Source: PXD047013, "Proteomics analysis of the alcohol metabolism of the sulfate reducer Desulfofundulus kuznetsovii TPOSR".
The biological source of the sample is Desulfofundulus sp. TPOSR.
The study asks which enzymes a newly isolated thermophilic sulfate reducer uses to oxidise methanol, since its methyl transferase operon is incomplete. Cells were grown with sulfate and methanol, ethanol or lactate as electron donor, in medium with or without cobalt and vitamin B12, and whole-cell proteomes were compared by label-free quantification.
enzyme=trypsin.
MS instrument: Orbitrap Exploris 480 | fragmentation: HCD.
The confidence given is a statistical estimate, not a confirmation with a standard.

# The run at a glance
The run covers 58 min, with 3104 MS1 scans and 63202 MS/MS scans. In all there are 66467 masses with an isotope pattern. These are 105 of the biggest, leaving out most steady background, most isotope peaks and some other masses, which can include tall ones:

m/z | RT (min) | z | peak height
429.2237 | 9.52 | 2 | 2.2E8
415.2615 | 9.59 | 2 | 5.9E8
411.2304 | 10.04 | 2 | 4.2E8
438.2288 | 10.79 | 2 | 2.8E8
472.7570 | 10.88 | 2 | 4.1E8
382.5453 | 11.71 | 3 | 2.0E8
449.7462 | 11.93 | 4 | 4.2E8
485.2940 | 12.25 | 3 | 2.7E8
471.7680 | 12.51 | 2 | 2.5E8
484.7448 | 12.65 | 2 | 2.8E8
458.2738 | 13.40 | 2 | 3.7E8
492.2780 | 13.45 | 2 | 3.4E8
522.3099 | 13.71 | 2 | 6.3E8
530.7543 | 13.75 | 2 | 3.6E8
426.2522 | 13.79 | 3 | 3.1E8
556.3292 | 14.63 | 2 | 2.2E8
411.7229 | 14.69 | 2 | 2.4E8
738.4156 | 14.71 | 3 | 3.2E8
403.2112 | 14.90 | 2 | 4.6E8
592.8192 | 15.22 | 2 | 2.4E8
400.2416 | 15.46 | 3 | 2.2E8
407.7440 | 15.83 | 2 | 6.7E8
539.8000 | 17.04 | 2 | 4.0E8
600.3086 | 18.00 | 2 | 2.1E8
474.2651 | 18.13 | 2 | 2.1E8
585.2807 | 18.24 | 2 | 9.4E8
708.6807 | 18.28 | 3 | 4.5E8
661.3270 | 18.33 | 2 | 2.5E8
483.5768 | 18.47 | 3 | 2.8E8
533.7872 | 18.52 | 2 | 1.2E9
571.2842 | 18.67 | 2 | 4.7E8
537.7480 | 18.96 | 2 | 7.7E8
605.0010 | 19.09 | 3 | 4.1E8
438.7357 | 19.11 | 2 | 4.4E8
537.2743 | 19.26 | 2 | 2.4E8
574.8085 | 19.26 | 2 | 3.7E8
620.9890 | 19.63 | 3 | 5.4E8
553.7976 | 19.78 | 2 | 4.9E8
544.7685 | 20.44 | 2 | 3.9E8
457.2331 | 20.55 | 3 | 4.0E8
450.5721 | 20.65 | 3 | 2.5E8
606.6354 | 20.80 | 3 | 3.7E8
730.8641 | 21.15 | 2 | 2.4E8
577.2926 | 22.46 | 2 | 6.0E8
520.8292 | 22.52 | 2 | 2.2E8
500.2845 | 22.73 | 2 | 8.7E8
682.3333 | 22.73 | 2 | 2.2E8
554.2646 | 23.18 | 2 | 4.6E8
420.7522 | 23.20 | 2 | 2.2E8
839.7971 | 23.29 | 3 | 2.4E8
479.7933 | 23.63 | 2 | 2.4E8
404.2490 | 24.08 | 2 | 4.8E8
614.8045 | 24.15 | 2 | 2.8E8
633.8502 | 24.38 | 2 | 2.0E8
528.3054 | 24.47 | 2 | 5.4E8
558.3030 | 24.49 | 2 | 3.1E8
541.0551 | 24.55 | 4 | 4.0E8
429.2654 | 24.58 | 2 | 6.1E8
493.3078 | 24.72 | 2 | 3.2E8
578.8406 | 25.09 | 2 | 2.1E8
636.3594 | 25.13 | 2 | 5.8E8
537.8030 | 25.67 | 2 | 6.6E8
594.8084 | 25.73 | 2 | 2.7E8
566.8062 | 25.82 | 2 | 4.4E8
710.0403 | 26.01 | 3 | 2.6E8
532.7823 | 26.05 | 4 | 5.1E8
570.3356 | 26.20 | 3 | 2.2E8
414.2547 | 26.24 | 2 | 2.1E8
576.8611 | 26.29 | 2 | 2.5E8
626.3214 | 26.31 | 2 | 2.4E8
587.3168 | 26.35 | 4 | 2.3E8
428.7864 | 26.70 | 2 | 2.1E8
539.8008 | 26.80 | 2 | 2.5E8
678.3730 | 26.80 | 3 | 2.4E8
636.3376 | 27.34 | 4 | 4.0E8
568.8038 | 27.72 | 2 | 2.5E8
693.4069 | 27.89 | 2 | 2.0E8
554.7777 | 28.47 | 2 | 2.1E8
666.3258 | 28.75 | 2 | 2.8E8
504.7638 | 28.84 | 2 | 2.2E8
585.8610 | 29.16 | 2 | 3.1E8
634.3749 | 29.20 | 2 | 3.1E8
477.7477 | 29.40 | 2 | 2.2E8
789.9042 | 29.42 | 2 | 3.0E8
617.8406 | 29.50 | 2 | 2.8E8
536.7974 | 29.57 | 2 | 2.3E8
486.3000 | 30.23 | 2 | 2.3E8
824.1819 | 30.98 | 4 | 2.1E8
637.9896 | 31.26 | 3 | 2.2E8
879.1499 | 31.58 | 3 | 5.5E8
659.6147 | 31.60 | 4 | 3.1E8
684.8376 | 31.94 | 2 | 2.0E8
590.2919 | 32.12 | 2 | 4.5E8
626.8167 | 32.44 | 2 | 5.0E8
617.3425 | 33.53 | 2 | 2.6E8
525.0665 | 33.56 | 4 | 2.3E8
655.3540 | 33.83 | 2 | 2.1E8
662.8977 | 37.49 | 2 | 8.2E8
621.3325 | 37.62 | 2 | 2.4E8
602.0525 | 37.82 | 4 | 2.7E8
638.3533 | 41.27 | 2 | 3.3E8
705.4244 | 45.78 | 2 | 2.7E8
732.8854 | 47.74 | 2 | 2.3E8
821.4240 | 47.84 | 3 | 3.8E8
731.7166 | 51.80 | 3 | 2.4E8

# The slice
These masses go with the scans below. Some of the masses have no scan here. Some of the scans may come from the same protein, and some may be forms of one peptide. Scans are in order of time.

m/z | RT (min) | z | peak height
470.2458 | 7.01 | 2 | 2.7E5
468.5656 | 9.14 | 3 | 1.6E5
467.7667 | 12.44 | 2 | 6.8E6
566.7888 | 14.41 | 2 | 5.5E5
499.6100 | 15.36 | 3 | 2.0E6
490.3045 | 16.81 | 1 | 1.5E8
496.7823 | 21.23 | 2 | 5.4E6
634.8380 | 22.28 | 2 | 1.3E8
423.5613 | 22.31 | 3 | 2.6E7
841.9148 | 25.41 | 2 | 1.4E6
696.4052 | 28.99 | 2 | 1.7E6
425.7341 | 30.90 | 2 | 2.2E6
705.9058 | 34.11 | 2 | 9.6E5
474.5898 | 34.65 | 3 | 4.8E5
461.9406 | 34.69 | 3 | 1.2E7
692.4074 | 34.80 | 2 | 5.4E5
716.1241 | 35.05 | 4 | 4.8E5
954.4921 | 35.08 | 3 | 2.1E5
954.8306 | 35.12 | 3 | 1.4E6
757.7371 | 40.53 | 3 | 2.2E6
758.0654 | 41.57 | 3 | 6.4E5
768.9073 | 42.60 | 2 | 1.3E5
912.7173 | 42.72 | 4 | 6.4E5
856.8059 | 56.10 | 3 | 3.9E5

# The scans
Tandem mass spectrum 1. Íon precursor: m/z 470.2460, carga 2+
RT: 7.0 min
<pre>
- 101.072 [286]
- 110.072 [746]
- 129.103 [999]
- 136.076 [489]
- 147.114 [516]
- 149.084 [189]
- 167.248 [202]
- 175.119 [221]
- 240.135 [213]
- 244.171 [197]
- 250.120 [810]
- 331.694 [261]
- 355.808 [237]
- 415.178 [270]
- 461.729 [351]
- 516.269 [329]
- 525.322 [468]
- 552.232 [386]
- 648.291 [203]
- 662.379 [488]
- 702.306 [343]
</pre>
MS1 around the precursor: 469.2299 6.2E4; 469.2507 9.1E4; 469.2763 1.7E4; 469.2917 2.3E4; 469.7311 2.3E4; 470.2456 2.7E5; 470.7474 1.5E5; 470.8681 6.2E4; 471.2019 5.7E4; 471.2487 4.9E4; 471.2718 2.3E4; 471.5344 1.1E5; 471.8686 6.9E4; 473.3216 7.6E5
Proposed sequence: NYHHIQK, probability 0.90
Protein: Vesicle-fusing ATPase (SAMN02745219_00344, A0A1M6B8C8, Desulfofundulus thermosubterraneus)
Fragment assignments:
y1-H2O: 129.10
a2: 250.12
Imm-H: 110.07
y1: 147.11
Imm-Y: 136.08
y5: 662.38
y4: 525.32
b4: 552.23
parent-NH3 2+: 461.73
int HHIQ: 516.27
Imm-Q: 101.07
b3: 415.18
y5 2+: 331.69
b5-NH3: 648.29

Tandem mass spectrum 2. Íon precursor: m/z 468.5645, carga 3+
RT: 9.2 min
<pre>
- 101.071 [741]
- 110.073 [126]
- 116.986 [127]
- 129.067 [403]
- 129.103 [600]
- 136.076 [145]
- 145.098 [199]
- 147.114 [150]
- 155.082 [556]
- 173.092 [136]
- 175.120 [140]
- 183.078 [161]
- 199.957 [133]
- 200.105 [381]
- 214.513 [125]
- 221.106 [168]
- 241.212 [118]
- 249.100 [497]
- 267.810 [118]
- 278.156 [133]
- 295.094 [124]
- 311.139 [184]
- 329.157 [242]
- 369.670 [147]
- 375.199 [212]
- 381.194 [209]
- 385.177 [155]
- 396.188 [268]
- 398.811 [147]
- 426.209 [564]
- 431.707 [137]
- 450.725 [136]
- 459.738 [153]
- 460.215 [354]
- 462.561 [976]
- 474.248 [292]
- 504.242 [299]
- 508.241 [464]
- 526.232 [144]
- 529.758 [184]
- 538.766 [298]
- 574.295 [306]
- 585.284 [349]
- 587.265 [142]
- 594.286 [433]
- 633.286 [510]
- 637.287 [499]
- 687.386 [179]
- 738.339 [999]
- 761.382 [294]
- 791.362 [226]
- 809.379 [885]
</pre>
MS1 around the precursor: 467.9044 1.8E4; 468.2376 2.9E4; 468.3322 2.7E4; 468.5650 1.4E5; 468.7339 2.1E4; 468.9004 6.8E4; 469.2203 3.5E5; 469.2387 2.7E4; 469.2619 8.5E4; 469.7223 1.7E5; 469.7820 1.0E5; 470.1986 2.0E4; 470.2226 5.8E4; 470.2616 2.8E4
Proposed sequence: QAQESVKEEAER, probability 0.99
Protein: Small ribosomal subunit protein uS2 (rpsB, A0A1M6B2R9, Desulfofundulus thermosubterraneus)
Fragment assignments:
parent-H2O 3+: 462.56
a1: 101.07
y5: 633.29
y10-NH3 2+: 594.29
b2: 200.11
y4: 504.24
y9 2+: 538.77
y6: 761.38
y8 2+: 474.25
y3: 375.20
y6 2+: 381.19
y9-H2O 2+: 529.76
b3-NH3: 311.14
b2-NH3: 183.08
b5-H2O: 526.23
y1: 175.12
b8 2+: 450.73

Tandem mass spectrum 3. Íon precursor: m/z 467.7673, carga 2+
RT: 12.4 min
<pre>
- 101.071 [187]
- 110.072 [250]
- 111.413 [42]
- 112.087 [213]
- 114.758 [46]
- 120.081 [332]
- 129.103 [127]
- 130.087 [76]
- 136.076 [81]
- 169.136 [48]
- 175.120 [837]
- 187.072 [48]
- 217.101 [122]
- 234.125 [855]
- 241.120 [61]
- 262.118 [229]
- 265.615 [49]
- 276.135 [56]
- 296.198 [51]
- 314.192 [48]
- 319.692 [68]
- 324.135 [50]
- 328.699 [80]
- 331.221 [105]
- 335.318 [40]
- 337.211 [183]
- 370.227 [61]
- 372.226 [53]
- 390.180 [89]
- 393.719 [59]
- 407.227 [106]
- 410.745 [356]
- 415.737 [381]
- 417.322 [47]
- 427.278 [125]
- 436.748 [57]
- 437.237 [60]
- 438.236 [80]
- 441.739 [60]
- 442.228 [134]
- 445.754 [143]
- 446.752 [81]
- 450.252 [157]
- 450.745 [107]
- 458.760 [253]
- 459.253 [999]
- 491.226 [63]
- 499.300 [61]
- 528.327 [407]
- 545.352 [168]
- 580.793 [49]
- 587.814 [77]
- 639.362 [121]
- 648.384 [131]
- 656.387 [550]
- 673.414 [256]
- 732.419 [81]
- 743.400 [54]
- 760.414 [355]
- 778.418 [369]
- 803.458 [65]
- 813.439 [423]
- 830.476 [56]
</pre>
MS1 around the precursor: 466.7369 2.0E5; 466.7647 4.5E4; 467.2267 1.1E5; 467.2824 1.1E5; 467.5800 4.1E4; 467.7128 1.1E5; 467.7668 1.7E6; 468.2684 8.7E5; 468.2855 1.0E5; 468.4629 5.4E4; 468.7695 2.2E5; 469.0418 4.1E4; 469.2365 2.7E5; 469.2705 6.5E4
Proposed sequence: NFQTIRR, probability 0.99
Protein: Small ribosomal subunit protein uS2 (rpsB, A0A1M6B2R9, Desulfofundulus thermosubterraneus)
Fragment assignments:
parent-NH3 2+: 459.25
a2: 234.13
y1: 175.12
y5-NH3: 656.39
y4-NH3: 528.33
y6 2+: 410.75
b6: 760.41
Imm-F: 120.08
y5: 673.41
parent-H2O 2+: 458.76
b2: 262.12
Imm-R-NH3: 112.09
Imm-Q: 101.07
y5 2+: 337.21
y4: 545.35
y3-NH3: 427.28
y2: 331.22
b3: 390.18
a6: 732.42
y5-NH3 2+: 328.70
y6-NH3: 803.46
b4: 491.23
int QTIR: 499.30
int FQ: 276.14
y2-NH3: 314.19

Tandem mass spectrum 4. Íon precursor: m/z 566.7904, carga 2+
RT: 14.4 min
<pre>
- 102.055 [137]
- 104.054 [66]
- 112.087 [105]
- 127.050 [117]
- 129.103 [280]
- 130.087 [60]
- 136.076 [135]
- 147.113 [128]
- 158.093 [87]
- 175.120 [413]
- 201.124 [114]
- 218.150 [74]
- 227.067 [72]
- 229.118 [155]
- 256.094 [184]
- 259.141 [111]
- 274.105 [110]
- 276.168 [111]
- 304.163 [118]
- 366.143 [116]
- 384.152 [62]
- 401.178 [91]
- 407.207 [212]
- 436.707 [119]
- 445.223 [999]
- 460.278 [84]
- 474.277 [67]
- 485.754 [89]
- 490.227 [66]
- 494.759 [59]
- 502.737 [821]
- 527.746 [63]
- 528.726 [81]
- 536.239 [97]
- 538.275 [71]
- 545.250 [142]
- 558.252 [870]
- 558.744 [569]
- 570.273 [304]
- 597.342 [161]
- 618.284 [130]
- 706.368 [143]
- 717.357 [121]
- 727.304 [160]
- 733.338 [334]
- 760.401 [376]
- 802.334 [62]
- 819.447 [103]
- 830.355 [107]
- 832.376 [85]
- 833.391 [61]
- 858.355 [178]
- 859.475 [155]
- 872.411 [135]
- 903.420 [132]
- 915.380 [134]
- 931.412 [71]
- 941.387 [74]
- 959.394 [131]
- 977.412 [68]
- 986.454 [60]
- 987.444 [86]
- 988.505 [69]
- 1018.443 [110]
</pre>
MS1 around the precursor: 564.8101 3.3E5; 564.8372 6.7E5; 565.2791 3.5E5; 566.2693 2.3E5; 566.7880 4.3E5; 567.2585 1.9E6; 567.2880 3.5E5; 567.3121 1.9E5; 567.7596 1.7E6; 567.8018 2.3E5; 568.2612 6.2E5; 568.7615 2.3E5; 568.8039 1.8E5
Proposed sequence: GSEVYHELAK, probability 0.99
Protein: Sporulation initiation inhibitor protein Soj (SAMN02745219_00800, A0A1M6D308, Desulfofundulus thermosubterraneus)
Fragment assignments:
y6: 760.40
y1-H2O: 129.10
b3-H2O: 256.09
y5: 597.34
y7: 859.48
Imm-E: 102.06
Imm-Y: 136.08
y1: 147.11
b2-H2O: 127.05
y2-NH3: 201.12
b3: 274.11
b5: 536.24
y8-H2O 2+: 485.75
y4: 460.28
y2: 218.15
y9 2+: 538.28
y8: 988.51
b7: 802.33
b9: 986.45
y1-NH3: 130.09
y8 2+: 494.76
Apparently also in the isolation window: EDRYYMTR/2 at m/z 567.26, with y1 175.12, y2 276.17, b3 401.18, y3 407.21, y4 570.27, b5 727.30, y5 733.34, b7 959.39

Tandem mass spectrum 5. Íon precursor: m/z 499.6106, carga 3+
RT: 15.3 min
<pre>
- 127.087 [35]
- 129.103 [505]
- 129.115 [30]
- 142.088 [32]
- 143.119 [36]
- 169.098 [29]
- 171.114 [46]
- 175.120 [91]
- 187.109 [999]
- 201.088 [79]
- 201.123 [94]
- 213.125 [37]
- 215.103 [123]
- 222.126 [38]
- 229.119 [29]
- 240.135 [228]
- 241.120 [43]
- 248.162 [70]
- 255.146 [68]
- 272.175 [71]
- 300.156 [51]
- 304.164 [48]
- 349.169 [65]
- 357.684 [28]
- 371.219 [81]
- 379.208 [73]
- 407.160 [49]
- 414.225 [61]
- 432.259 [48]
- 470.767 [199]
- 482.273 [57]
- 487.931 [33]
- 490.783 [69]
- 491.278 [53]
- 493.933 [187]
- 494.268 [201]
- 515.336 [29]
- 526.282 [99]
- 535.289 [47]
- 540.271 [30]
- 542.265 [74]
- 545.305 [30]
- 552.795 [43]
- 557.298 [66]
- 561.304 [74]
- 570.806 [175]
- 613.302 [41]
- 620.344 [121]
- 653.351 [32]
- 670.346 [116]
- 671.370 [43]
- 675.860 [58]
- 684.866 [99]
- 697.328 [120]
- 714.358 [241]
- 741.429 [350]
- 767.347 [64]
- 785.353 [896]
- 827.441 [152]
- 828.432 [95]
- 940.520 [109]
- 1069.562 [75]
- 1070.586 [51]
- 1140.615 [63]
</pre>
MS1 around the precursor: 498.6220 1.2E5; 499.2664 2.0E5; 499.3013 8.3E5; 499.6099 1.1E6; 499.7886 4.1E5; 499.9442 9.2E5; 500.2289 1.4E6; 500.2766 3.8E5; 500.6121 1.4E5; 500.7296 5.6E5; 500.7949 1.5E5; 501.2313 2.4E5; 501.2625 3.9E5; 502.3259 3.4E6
Proposed sequence: KEVAELLH[Oxidation]EKER, probability 0.90
Protein: a variant or close relative of Small ribosomal subunit protein uS2 (rpsB, A0A1M6B2R9, Desulfofundulus thermosubterraneus)
Fragment assignments:
y5: 714.36
b2-H2O: 240.14
parent-NH3 3+ M+1: 494.27
y7 2+: 470.77
parent-NH3 3+: 493.93
y9 2+: 570.81
y6: 827.44
y10 2+: 620.34
y5-NH3: 697.33
y7: 940.52
y8-H2O 2+: 526.28
y11 2+: 684.87
y1: 175.12
y8: 1069.56
y4: 561.30
b5: 557.30
y5-NH3 2+: 349.17
y9: 1140.62
y6 2+: 414.23
y11-H2O 2+: 675.86
int EVA: 300.16
y3: 432.26
y2: 304.16
y8 2+: 535.29
b2-NH3: 241.12
b6-NH3: 653.35
Imm-R: 129.12
b5-NH3: 540.27
y5 2+: 357.68

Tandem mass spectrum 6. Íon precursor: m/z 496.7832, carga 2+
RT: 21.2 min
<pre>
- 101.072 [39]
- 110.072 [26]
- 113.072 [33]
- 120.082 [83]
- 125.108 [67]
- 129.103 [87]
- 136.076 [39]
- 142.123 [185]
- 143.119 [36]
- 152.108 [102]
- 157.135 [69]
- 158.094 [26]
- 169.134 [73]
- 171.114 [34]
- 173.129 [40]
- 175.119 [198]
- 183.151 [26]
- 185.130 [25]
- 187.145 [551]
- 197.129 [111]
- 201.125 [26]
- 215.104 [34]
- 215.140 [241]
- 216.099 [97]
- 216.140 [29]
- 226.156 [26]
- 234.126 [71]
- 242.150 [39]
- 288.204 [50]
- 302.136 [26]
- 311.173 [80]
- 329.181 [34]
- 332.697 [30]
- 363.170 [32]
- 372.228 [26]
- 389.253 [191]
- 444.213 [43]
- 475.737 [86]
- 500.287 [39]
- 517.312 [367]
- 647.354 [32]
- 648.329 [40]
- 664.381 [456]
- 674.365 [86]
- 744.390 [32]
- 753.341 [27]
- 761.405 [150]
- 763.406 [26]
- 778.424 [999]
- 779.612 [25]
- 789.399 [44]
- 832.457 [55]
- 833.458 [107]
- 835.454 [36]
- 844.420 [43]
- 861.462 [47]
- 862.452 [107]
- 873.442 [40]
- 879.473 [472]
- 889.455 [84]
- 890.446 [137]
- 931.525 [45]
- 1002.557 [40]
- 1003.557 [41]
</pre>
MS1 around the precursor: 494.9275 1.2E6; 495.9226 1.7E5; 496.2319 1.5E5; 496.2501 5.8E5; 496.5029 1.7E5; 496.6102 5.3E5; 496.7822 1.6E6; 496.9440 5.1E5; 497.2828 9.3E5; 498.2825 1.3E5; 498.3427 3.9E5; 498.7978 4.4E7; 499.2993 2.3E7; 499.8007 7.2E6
Proposed sequence: LTNFQTIR, probability 0.99
Protein: Small ribosomal subunit protein uS2 (rpsB, A0A1M6B2R9, Desulfofundulus thermosubterraneus)
Fragment assignments:
y6: 778.42
a2: 187.15
y7: 879.47
y5: 664.38
y4: 517.31
b2: 215.14
y1: 175.12
y3: 389.25
b2-H2O: 197.13
y7-NH3: 862.45
int TN: 216.10
Imm-F: 120.08
b3-H2O: 311.17
y2: 288.20
y7-H2O: 861.46
y4-NH3: 500.29
Imm-Q: 101.07
b3: 329.18
int TNF: 363.17
y5-NH3: 647.35
y5 2+: 332.70
y1-NH3: 158.09
y3-NH3: 372.23

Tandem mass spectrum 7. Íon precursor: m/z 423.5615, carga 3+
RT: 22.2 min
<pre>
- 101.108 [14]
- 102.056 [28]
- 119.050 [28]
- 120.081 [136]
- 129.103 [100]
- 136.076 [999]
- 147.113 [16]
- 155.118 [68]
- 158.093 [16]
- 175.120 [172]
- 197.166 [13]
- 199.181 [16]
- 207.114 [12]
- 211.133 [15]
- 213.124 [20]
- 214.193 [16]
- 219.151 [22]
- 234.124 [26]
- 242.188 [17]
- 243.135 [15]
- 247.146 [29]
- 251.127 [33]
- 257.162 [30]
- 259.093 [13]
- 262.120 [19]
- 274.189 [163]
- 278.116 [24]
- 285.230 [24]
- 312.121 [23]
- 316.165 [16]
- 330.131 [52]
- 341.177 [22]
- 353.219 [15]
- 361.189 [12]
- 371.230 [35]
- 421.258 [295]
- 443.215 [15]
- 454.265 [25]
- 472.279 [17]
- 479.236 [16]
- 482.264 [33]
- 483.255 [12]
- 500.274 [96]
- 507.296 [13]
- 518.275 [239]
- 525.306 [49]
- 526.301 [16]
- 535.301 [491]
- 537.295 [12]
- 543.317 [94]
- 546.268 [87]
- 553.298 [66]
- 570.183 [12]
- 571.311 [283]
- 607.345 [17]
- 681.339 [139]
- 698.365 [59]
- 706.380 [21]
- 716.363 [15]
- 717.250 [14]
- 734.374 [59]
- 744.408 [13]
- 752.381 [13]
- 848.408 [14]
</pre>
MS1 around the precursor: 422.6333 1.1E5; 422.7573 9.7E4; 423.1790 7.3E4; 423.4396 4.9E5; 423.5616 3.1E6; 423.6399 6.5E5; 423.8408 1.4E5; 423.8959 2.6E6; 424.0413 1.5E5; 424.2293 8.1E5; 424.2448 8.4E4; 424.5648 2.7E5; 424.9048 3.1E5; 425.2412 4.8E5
Proposed sequence: KIEEAYNFVR, probability 0.99
Protein: Small ribosomal subunit protein uS2 (rpsB, A0A1M6B2R9, Desulfofundulus thermosubterraneus)
Fragment assignments:
Imm-Y: 136.08
y4: 535.30
y3: 421.26
b5: 571.31
y4-NH3: 518.28
y1: 175.12
y2: 274.19
y5-NH3: 681.34
Imm-F: 120.08
b4: 500.27
a5: 543.32
b5-H2O: 553.30
b6: 734.37
y5: 698.37
int EEA: 330.13
b3: 371.23
b4-H2O: 482.26
y2-NH3: 257.16
int FV: 247.15
Imm-E: 102.06
int NF-CO: 234.12
int YN: 278.12
int EEA-H2O: 312.12
int FV-CO: 219.15
a6: 706.38
int NF: 262.12
a4: 472.28
b2: 242.19
y1-NH3: 158.09
a2: 214.19
int IEEA: 443.22
int IE: 243.14
b6-H2O: 716.36
y3 2+: 211.13
b3-H2O: 353.22
a1: 101.11
y6-NH3: 752.38
int EE: 259.09
int NFV: 361.19

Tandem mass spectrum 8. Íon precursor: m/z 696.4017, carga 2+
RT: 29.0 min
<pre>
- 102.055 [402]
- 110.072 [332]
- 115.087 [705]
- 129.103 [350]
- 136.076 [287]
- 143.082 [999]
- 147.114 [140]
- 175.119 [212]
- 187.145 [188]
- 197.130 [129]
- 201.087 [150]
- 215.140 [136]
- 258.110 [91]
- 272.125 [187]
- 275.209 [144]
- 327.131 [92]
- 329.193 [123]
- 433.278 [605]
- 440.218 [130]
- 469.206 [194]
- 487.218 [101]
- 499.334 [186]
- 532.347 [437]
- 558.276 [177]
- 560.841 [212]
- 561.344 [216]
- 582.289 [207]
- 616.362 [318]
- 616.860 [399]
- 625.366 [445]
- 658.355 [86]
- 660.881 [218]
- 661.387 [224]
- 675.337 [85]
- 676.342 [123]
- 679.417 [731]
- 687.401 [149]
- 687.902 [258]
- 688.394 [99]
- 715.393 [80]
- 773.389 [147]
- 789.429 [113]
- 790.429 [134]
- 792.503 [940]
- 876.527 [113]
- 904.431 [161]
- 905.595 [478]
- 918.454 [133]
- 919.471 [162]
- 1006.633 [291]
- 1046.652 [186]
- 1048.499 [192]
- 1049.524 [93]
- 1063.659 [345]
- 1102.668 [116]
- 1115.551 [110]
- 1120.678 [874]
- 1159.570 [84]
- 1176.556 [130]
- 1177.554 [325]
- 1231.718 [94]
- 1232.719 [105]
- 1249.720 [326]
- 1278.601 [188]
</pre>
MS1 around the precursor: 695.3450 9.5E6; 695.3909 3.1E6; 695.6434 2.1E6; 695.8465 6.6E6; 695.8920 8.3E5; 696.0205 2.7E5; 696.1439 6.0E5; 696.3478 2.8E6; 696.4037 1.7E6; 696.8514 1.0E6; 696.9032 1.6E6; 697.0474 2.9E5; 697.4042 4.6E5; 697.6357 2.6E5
Proposed sequence: AAEGGTILFVGTKK, probability 0.99
Protein: Small ribosomal subunit protein uS2 (rpsB, A0A1M6B2R9, Desulfofundulus thermosubterraneus)
Fragment assignments:
b2: 143.08
y7: 792.50
y11: 1120.68
y6: 679.42
a2: 115.09
y4: 433.28
y12 2+: 625.37
y5: 532.35
Imm-E: 102.06
y12-H2O 2+ M+1: 616.86
y1-H2O: 129.10
y10: 1063.66
y12: 1249.72
y12-H2O 2+: 616.36
y9: 1006.63
y13 2+ M+1: 661.39
y13 2+: 660.88
y11 2+ M+1: 561.34
y11 2+: 560.84
b7-H2O: 582.29
b6-H2O: 469.21
int TI-CO: 187.15
b3: 272.13
int AE: 201.09
parent-H2O 2+: 687.40
y2: 275.21
y1: 147.11
int TI: 215.14
int TI-H2O: 197.13
y11-H2O: 1102.67
y12-H2O M+1: 1232.72
b6: 487.22
y12-H2O: 1231.72
int AEG: 258.11

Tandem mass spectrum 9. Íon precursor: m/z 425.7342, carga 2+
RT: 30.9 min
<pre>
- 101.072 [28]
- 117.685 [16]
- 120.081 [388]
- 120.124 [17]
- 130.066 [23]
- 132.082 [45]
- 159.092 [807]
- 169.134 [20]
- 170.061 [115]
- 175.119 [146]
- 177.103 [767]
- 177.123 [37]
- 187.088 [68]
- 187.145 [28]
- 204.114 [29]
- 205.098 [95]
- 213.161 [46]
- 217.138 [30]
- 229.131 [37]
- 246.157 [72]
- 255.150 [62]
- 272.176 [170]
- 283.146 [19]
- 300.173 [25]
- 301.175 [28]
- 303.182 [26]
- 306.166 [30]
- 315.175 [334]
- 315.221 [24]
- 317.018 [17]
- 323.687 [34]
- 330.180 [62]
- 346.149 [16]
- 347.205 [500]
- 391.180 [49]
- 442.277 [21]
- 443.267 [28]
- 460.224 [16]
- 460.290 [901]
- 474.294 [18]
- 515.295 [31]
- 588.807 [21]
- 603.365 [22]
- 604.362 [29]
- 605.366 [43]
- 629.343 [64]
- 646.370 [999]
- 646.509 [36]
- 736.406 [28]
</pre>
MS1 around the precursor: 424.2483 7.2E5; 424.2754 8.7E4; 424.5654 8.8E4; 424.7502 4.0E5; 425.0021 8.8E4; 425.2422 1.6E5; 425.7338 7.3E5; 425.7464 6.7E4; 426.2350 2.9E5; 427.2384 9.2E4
Proposed sequence: GFWITAR, probability 0.99
Protein: Galactose-1-phosphate uridylyltransferase (SAMN02745219_00899, A0A1M6DGM1, Desulfofundulus thermosubterraneus)
Fragment assignments:
y5: 646.37
y4: 460.29
Imm-W: 159.09
a2: 177.10
y3: 347.21
Imm-F: 120.08
y5-NH3 2+: 315.18
int WI-CO: 272.18
y1: 175.12
b2: 205.10
y2: 246.16
b2-H2O: 187.09
y5-NH3: 629.34
y3-NH3: 330.18
b3: 391.18
y2-NH3: 229.13
y5 2+: 323.69
y4-NH3: 443.27
int WI: 300.17
y4-H2O: 442.28

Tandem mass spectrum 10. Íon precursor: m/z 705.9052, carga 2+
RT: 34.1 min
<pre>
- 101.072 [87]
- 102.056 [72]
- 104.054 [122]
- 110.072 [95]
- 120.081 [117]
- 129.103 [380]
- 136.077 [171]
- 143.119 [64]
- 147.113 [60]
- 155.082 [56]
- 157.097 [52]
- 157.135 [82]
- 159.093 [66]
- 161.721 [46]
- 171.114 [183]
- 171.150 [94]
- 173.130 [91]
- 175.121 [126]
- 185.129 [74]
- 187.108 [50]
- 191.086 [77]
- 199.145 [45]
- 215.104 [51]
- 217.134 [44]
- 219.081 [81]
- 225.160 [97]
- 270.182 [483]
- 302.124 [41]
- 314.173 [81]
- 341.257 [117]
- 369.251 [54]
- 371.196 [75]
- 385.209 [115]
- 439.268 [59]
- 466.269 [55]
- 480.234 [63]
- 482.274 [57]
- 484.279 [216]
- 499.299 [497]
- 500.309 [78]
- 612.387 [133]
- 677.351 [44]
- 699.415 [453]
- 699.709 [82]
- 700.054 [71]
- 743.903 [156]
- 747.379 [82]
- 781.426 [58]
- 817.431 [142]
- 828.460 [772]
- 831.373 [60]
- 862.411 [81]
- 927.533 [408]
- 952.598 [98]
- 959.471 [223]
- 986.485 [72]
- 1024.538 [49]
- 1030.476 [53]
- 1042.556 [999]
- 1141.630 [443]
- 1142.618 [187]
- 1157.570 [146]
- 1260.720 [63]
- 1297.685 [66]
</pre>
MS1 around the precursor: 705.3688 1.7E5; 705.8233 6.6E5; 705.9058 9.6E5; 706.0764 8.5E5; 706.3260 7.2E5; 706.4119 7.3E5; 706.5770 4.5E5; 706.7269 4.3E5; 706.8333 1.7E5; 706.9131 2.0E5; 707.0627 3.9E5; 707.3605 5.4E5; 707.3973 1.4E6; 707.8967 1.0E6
Proposed sequence: not identified

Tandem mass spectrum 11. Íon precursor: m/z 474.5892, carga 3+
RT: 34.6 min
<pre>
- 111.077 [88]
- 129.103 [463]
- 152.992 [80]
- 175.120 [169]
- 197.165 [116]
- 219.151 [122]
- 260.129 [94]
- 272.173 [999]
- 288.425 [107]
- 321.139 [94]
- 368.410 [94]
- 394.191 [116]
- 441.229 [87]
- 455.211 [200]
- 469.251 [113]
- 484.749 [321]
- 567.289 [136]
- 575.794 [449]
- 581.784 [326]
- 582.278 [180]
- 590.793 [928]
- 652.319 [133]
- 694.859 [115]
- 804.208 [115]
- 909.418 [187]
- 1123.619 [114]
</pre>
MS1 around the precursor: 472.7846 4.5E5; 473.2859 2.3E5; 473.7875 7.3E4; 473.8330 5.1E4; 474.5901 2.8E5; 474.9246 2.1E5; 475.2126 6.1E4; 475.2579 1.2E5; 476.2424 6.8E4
Proposed sequence: KLPDALFVIDPR, carrying a calcium ion in place of two protons (+37.947 Da) at an undetermined site, probability 0.40
Protein: Small ribosomal subunit protein uS2 (rpsB, A0A1M6B2R9, Desulfofundulus thermosubterraneus), if the peptide is right
Fragment assignments:
y2: 272.17
y10 2+: 590.79
b10 2+: 575.79
y10-H2O 2+: 581.78
y8 2+: 484.75
y10-NH3 2+: 582.28
y1: 175.12
b10-NH3 2+: 567.29

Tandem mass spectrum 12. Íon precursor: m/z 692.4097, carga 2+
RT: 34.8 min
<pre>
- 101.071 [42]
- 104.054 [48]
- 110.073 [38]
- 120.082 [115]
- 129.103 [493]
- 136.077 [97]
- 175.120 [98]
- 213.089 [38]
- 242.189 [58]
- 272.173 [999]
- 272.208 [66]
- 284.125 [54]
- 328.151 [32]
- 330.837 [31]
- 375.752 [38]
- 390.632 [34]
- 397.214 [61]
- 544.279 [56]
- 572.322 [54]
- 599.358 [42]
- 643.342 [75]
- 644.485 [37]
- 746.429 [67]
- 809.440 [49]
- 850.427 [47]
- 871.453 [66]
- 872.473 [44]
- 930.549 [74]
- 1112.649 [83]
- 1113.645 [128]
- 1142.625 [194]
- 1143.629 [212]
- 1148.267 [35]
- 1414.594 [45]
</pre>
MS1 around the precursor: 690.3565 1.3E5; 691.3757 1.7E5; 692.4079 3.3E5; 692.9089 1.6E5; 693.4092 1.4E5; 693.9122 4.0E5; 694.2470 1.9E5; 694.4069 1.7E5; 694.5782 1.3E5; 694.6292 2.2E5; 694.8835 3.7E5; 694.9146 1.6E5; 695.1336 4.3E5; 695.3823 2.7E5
Proposed sequence: KLPDALFVIDPR, probability 0.99
Protein: Small ribosomal subunit protein uS2 (rpsB, A0A1M6B2R9, Desulfofundulus thermosubterraneus)
Fragment assignments:
y2: 272.17
y10 M+1: 1143.63
y10: 1142.63
Imm-F: 120.08
y1: 175.12
b10: 1112.65
y8: 930.55
y6: 746.43
int LPDA: 397.21
b2: 242.19
int PDALF: 544.28
int PDA: 284.13
y5: 599.36
int PD: 213.09

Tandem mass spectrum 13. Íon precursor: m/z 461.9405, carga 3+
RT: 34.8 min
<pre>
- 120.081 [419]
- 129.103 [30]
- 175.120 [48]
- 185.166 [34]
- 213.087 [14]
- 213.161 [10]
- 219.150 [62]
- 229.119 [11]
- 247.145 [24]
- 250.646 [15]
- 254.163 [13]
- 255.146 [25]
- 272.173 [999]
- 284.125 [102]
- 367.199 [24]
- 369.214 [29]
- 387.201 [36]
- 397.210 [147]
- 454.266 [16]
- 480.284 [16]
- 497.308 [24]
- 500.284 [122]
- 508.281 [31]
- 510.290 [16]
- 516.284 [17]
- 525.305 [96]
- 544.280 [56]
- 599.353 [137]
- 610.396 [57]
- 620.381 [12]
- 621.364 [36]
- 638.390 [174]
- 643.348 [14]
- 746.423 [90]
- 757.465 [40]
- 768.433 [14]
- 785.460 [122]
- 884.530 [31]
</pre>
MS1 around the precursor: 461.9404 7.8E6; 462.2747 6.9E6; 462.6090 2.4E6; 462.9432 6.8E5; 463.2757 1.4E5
Same neutral mass as scan 12, at another charge and at about the same time. Shared peaks include that scan's y1, y2, y5 and y6.
Proposed sequence: KLPDALFVIDPR, probability 0.99
Protein: Small ribosomal subunit protein uS2 (rpsB, A0A1M6B2R9, Desulfofundulus thermosubterraneus)
Fragment assignments:
y2: 272.17
Imm-F: 120.08
b6: 638.39
int LPDA: 397.21
y5: 599.35
y4: 500.28
b7: 785.46
int PDA: 284.13
b5: 525.31
y6: 746.42
int FV-CO: 219.15
a6: 610.40
int PDALF: 544.28
y1: 175.12
a7: 757.47
y3: 387.20
b6-NH3: 621.36
int VI-CO: 185.17
b8: 884.53
b5-NH3: 508.28
y2-NH3: 255.15
a5: 497.31
int FV: 247.15
b4: 454.27
y4 2+: 250.65
b7-NH3: 768.43
int PDALFV: 643.35
int PD: 213.09
y2-H2O: 254.16
b6-H2O: 620.38
int ID: 229.12
int VI: 213.16

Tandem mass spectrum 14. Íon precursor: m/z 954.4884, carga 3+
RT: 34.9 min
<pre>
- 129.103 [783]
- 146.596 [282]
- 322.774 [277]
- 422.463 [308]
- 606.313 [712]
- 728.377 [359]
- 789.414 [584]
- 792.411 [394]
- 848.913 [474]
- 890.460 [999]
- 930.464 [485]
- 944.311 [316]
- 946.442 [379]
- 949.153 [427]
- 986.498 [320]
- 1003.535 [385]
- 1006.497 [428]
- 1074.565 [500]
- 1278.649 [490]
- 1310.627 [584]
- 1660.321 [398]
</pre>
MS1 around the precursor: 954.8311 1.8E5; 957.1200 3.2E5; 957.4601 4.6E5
Proposed sequence: KIVNETQFHNPFQGFALTSTPSEIR, probability 0.90
Protein: Galactose-1-phosphate uridylyltransferase (SAMN02745219_00899, A0A1M6DGM1, Desulfofundulus thermosubterraneus)
Fragment assignments:
y8: 890.46
b10 2+: 606.31
y23 2+: 1310.63
y7: 789.41
y10: 1074.57
y12: 1278.65
b13 2+: 792.41
y9: 1003.54
b12 2+: 728.38
b17 2+: 986.50

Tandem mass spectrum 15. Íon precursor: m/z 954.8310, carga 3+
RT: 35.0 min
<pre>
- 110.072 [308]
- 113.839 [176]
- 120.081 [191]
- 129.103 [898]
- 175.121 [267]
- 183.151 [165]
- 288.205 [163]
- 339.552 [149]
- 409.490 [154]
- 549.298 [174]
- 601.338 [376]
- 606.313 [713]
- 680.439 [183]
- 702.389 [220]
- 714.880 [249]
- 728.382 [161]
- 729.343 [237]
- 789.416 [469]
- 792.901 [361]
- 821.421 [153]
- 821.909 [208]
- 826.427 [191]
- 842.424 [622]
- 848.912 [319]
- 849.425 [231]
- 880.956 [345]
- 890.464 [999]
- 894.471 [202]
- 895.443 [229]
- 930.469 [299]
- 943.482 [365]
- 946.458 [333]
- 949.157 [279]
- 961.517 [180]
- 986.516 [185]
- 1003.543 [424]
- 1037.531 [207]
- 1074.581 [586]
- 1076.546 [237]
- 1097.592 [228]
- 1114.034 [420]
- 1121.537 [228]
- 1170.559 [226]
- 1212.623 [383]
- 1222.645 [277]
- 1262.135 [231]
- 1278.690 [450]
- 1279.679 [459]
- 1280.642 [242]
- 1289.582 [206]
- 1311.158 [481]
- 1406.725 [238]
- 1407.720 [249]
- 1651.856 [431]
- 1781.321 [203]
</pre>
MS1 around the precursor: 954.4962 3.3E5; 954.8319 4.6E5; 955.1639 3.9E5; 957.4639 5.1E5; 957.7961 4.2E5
Compared with scan 14, the neutral mass is about 1.03 Da heavier. Shared peaks include that scan's b10 2+, b12 2+, y7, y8, y9 and y10. Shifted by that mass, divided by the ion's charge: scan 14's y23 2+ to 1311.16.
Proposed sequence: KIVNETQFHNPFQ[Deamidated]GFALTSTPSEIR, probability 0.85
Protein: Galactose-1-phosphate uridylyltransferase (SAMN02745219_00899, A0A1M6DGM1, Desulfofundulus thermosubterraneus)
Fragment assignments:
y8: 890.46
b10 2+: 606.31
y10: 1074.58
y23 2+: 1311.16
y7: 789.42
y12: 1278.69
y15: 1651.86
y9: 1003.54
y5: 601.34
b8-NH3: 943.48
b13 2+: 792.90
Imm-H: 110.07
b16 2+: 930.47
parent-NH3 3+: 949.16
y1: 175.12
y13: 1407.72
b9: 1097.59
y6: 702.39
b18 2+: 1037.53
y15 2+: 826.43
Imm-F: 120.08
y9-NH3: 986.52
b9 2+: 549.30
y2: 288.21
b12 2+: 728.38
b14 2+: 821.42

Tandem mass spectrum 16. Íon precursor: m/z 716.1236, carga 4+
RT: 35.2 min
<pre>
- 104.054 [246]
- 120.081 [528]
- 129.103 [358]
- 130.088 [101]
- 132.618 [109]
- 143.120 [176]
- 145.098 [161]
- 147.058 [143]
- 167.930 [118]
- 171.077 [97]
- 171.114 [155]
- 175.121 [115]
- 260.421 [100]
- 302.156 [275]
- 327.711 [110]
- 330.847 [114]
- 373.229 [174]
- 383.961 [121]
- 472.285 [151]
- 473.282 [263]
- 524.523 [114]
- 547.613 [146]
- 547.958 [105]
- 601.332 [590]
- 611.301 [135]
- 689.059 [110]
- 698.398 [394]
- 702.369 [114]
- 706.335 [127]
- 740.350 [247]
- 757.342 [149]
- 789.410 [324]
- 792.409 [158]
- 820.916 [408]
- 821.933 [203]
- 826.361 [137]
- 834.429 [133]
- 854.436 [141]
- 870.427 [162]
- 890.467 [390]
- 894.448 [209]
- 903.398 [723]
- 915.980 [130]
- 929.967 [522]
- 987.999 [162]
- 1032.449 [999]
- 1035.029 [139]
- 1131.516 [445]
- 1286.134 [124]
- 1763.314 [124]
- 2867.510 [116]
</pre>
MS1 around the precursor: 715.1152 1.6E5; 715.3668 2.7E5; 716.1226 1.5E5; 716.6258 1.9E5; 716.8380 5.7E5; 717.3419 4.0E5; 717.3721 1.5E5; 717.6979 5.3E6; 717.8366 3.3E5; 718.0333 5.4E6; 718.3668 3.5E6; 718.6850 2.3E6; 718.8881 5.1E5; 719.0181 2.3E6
Same neutral mass as scan 14, at another charge and at about the same time. Shared peaks include scan 14's b13 2+, y7 and y8.
Proposed sequence: KIVNETQFHNPFQGFALTSTPSEIR, probability 0.90
Protein: Galactose-1-phosphate uridylyltransferase (SAMN02745219_00899, A0A1M6DGM1, Desulfofundulus thermosubterraneus)
Fragment assignments:
y5: 601.33
Imm-F: 120.08
b16 2+: 929.97
b14 2+: 820.92
y8: 890.47
y7: 789.41
b15 2+: 894.45
b13 2+: 792.41
b14 3+: 547.61
y1: 175.12
y6: 702.37
Apparently also in the isolation window: IGMVEYESFMAR/2 at m/z 716.84, with b2 171.11, b3 302.16, y5 611.30, y8 1032.45, y9 1131.52

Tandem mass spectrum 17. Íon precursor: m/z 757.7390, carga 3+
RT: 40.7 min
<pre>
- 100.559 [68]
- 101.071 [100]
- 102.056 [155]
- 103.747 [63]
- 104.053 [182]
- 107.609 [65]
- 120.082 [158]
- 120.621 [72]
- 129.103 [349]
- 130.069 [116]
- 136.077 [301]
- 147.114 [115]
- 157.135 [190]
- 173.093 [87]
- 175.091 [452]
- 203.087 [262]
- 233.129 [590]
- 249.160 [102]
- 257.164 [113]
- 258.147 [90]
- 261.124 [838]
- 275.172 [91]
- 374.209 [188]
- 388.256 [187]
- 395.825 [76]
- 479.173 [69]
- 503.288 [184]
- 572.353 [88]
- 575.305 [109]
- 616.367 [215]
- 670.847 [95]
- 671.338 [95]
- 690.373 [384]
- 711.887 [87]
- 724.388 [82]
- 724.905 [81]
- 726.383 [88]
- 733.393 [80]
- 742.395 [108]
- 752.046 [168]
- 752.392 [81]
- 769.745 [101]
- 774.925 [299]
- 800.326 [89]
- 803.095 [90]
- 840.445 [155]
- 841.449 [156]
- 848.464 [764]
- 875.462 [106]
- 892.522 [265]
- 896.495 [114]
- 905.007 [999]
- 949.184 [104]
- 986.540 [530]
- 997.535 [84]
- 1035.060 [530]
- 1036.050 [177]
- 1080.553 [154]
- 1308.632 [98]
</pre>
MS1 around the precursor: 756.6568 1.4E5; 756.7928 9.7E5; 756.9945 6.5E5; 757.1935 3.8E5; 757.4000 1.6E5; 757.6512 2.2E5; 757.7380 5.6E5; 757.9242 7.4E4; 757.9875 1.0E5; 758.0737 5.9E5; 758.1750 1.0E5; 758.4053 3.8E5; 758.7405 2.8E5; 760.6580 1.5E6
Proposed sequence: MAPYIFTDRNGIYIIDLQK, probability 0.99
Protein: Small ribosomal subunit protein uS2 (rpsB, A0A1M6B2R9, Desulfofundulus thermosubterraneus)
Fragment assignments:
y15 2+: 905.01
int PY: 261.12
y14 2+: 848.46
int PY-CO: 233.13
y16 2+: 986.54
y17 2+: 1035.06
a2: 175.09
y1-H2O: 129.10
Imm-Y: 136.08
y13 2+: 774.93
y7: 892.52
b2: 203.09
y5: 616.37
int PYI: 374.21
y3: 388.26
y4: 503.29
Imm-M: 104.05
Imm-F: 120.08
y1: 147.11
y15-NH3 2+: 896.50
y2-H2O: 257.16
Imm-Q: 101.07
y2: 275.17
y2-NH3: 258.15

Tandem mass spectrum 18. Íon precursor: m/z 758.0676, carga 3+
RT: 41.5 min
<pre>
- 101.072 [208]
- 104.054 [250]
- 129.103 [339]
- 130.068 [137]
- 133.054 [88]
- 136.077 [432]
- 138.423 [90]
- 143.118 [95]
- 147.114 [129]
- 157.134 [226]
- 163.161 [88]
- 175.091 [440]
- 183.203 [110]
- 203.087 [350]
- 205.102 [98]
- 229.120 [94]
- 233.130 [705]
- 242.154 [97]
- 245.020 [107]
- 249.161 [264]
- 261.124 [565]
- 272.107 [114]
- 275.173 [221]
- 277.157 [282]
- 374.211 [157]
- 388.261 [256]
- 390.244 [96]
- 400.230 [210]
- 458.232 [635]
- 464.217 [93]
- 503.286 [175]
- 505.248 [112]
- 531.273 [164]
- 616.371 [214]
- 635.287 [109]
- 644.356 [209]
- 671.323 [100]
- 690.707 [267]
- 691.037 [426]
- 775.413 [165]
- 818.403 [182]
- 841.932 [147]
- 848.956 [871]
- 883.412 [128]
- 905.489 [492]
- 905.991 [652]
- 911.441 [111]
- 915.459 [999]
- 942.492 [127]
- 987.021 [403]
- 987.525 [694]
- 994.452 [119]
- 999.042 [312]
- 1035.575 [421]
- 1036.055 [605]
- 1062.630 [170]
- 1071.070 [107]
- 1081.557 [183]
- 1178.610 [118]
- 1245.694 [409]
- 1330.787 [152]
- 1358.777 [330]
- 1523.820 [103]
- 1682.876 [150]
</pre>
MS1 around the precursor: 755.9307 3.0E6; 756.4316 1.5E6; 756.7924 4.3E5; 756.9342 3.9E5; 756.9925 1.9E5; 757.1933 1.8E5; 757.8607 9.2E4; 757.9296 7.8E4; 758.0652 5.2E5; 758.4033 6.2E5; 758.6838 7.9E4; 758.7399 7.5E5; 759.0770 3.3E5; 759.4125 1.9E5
Relative to scan 17, this peptide measures about 0.99 Da heavier. Shared peaks include that scan's b2, y1, y2, y3, y4 and y5. Shifted by that mass, divided by the ion's charge: that scan's y13 2+ to 775.41, y14 2+ to 848.96, y15 2+ to 905.49, y16 2+ to 987.02, y17 2+ to 1035.58.
Proposed sequence: MAPYIFTDRN[Deamidated]GIYIIDLQK, probability 0.95
Protein: Small ribosomal subunit protein uS2 (rpsB, A0A1M6B2R9, Desulfofundulus thermosubterraneus)
Fragment assignments:
y14 2+: 848.96
y16 2+ M+1: 987.53
y15 2+ M+1: 905.99
y15 2+: 905.49
a2: 175.09
Imm-Y: 136.08
y17 3+ M+1: 691.04
y17 2+: 1035.58
y16 2+: 987.02
b2: 203.09
y1-H2O: 129.10
y17 3+: 690.71
y3: 388.26
Imm-M: 104.05
y2: 275.17
y5: 616.37
Imm-Q: 101.07
y4: 503.29
y9: 1062.63
y13 2+: 775.41
int PYI: 374.21
y1: 147.11
y18 2+: 1071.07
int IYI: 390.24

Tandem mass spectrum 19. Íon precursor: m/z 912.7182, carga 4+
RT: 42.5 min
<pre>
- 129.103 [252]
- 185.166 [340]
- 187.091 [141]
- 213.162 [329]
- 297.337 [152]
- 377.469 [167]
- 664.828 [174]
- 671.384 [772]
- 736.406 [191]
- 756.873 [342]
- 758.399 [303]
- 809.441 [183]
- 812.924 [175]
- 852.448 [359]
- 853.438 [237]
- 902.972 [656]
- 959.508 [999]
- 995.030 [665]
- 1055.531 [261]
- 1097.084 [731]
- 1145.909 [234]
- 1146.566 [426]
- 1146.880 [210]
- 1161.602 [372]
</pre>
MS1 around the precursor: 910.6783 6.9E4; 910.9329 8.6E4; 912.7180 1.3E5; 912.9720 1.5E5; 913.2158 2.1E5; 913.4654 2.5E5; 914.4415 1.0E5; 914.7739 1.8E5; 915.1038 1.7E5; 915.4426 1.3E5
Proposed sequence: IVNETQFHNPFQGFALTSTPSEIRFDPLTGQR, probability 0.90
Protein: Galactose-1-phosphate uridylyltransferase (SAMN02745219_00899, A0A1M6DGM1, Desulfofundulus thermosubterraneus)
Fragment assignments:
y17 2+: 959.51
y6: 671.38
y20 2+: 1097.08
y18 2+: 995.03
y16 2+: 902.97
y15 2+: 852.45
b13 2+: 756.87
a2: 185.17
b2: 213.16
y13 2+: 758.40
y30 3+: 1145.91

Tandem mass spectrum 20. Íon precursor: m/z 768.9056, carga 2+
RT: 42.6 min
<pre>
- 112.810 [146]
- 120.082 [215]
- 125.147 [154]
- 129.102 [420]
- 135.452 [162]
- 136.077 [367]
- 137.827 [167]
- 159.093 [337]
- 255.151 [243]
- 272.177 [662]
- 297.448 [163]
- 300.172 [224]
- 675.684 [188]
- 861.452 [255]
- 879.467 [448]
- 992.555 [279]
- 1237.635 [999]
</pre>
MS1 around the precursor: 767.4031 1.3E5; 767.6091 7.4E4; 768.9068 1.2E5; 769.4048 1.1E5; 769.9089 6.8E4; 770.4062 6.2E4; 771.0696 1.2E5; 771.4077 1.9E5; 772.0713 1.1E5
Proposed sequence: WLGGMLTNFQTIR, probability 0.85
Protein: Small ribosomal subunit protein uS2 (rpsB, A0A1M6B2R9, Desulfofundulus thermosubterraneus)
Fragment assignments:
y11: 1237.64
a2: 272.18
y7: 879.47
Imm-W: 159.09
y8: 992.56
y7-H2O: 861.45
b2: 300.17
Imm-F: 120.08

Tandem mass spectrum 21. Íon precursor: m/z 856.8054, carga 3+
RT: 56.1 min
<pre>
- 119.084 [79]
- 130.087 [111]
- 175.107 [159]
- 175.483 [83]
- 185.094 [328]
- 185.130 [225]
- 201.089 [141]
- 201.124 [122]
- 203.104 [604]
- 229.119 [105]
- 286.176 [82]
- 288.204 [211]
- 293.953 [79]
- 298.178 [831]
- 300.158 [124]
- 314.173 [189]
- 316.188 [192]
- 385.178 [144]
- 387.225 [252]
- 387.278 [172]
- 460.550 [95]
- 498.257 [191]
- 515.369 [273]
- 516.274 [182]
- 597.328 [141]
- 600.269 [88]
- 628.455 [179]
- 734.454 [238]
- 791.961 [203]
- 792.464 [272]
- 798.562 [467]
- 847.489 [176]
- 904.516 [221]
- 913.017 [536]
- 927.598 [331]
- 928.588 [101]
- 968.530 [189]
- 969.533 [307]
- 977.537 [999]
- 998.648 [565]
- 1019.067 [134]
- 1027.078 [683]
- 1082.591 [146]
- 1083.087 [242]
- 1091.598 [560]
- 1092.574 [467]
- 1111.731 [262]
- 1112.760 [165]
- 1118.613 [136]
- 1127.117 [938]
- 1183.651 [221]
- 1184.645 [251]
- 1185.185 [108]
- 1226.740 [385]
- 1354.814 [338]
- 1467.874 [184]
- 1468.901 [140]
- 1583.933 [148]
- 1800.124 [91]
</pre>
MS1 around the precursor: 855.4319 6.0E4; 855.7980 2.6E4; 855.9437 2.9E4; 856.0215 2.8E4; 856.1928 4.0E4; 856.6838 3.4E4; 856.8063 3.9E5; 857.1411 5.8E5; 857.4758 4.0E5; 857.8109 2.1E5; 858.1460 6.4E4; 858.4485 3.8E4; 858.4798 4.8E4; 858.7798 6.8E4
Proposed sequence: TTIAEVENQDLQDLAEGLLKVIR, probability 0.99
Protein: Galactose-1-phosphate uridylyltransferase (SAMN02745219_00899, A0A1M6DGM1, Desulfofundulus thermosubterraneus)
Fragment assignments:
y17 2+: 977.54
y20 2+: 1127.12
b3-H2O: 298.18
y18 2+: 1027.08
b2: 203.10
y9: 998.65
y19 2+: 1091.60
y16 2+: 913.02
y7: 798.56
y11: 1226.74
y12: 1354.81
y8: 927.60
b2-H2O: 185.09
y4: 515.37
y14 2+ M+1: 792.46
y10: 1111.73
b4: 387.23
y19-NH3 2+: 1083.09
y13 2+: 734.45
int IA: 185.13
y21 2+: 1183.65
y16-NH3 2+: 904.52
y2: 288.20
y14 2+: 791.96
b3: 316.19
b5-H2O: 498.26
int IAE: 314.17
y17-H2O 2+: 968.53
y13: 1467.87
b5: 516.27
y5: 628.46
y15-NH3 2+: 847.49
y3: 387.28
a2: 175.11
y19-H2O 2+: 1082.59
b6-H2O: 597.33
int AE: 201.09
y20-NH3 2+: 1118.61
int AEV: 300.16
int EV-CO: 201.12
int EV: 229.12
int TIA: 286.18

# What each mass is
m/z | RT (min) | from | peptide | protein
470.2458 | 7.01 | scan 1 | NYHHIQK | Vesicle-fusing ATPase (A0A1M6B8C8)
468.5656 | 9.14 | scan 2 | QAQESVKEEAER | rpsB
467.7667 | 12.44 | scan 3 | NFQTIRR | rpsB
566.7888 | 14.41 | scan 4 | GSEVYHELAK | Sporulation initiation inhibitor protein Soj (A0A1M6D308)
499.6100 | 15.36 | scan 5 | KEVAELLH[Oxidation]EKER | a variant or close relative of rpsB
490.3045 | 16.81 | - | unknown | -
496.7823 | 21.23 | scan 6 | LTNFQTIR | rpsB
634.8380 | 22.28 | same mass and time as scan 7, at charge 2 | KIEEAYNFVR | rpsB
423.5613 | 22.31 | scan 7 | KIEEAYNFVR | rpsB
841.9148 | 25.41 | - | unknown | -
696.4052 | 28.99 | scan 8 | AAEGGTILFVGTKK | rpsB
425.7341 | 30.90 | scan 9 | GFWITAR | Galactose-1-phosphate uridylyltransferase (A0A1M6DGM1)
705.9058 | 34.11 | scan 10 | unknown | -
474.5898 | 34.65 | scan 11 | KLPDALFVIDPR, carrying a calcium ion in place of two protons (+37.947 Da) at an undetermined site (only a guess) | rpsB, if the peptide is right
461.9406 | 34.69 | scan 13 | KLPDALFVIDPR | rpsB
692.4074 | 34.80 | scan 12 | KLPDALFVIDPR | rpsB
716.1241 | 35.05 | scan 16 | KIVNETQFHNPFQGFALTSTPSEIR | Galactose-1-phosphate uridylyltransferase (A0A1M6DGM1)
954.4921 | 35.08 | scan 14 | KIVNETQFHNPFQGFALTSTPSEIR | Galactose-1-phosphate uridylyltransferase (A0A1M6DGM1)
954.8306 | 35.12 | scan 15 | KIVNETQFHNPFQ[Deamidated]GFALTSTPSEIR | Galactose-1-phosphate uridylyltransferase (A0A1M6DGM1)
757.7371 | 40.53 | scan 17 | MAPYIFTDRNGIYIIDLQK | rpsB
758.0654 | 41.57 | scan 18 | MAPYIFTDRN[Deamidated]GIYIIDLQK | rpsB
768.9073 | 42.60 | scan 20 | WLGGMLTNFQTIR | rpsB
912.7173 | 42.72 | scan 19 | IVNETQFHNPFQGFALTSTPSEIRFDPLTGQR | Galactose-1-phosphate uridylyltransferase (A0A1M6DGM1)
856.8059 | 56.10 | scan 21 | TTIAEVENQDLQDLAEGLLKVIR | Galactose-1-phosphate uridylyltransferase (A0A1M6DGM1)

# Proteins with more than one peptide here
- Scans 2, 3, 5, 6, 7, 8, 12, 13, 17, 18 and 20: 9 peptides of Small ribosomal subunit protein uS2 (rpsB, A0A1M6B2R9, Desulfofundulus thermosubterraneus) or of its close relatives. Scan 11 may belong here too.
- Scans 9, 14, 15, 16, 19 and 21: 4 peptides of Galactose-1-phosphate uridylyltransferase (SAMN02745219_00899, A0A1M6DGM1, Desulfofundulus thermosubterraneus). These scans cover residues 7-39, 248-270 and 293-299 of its 342 residues.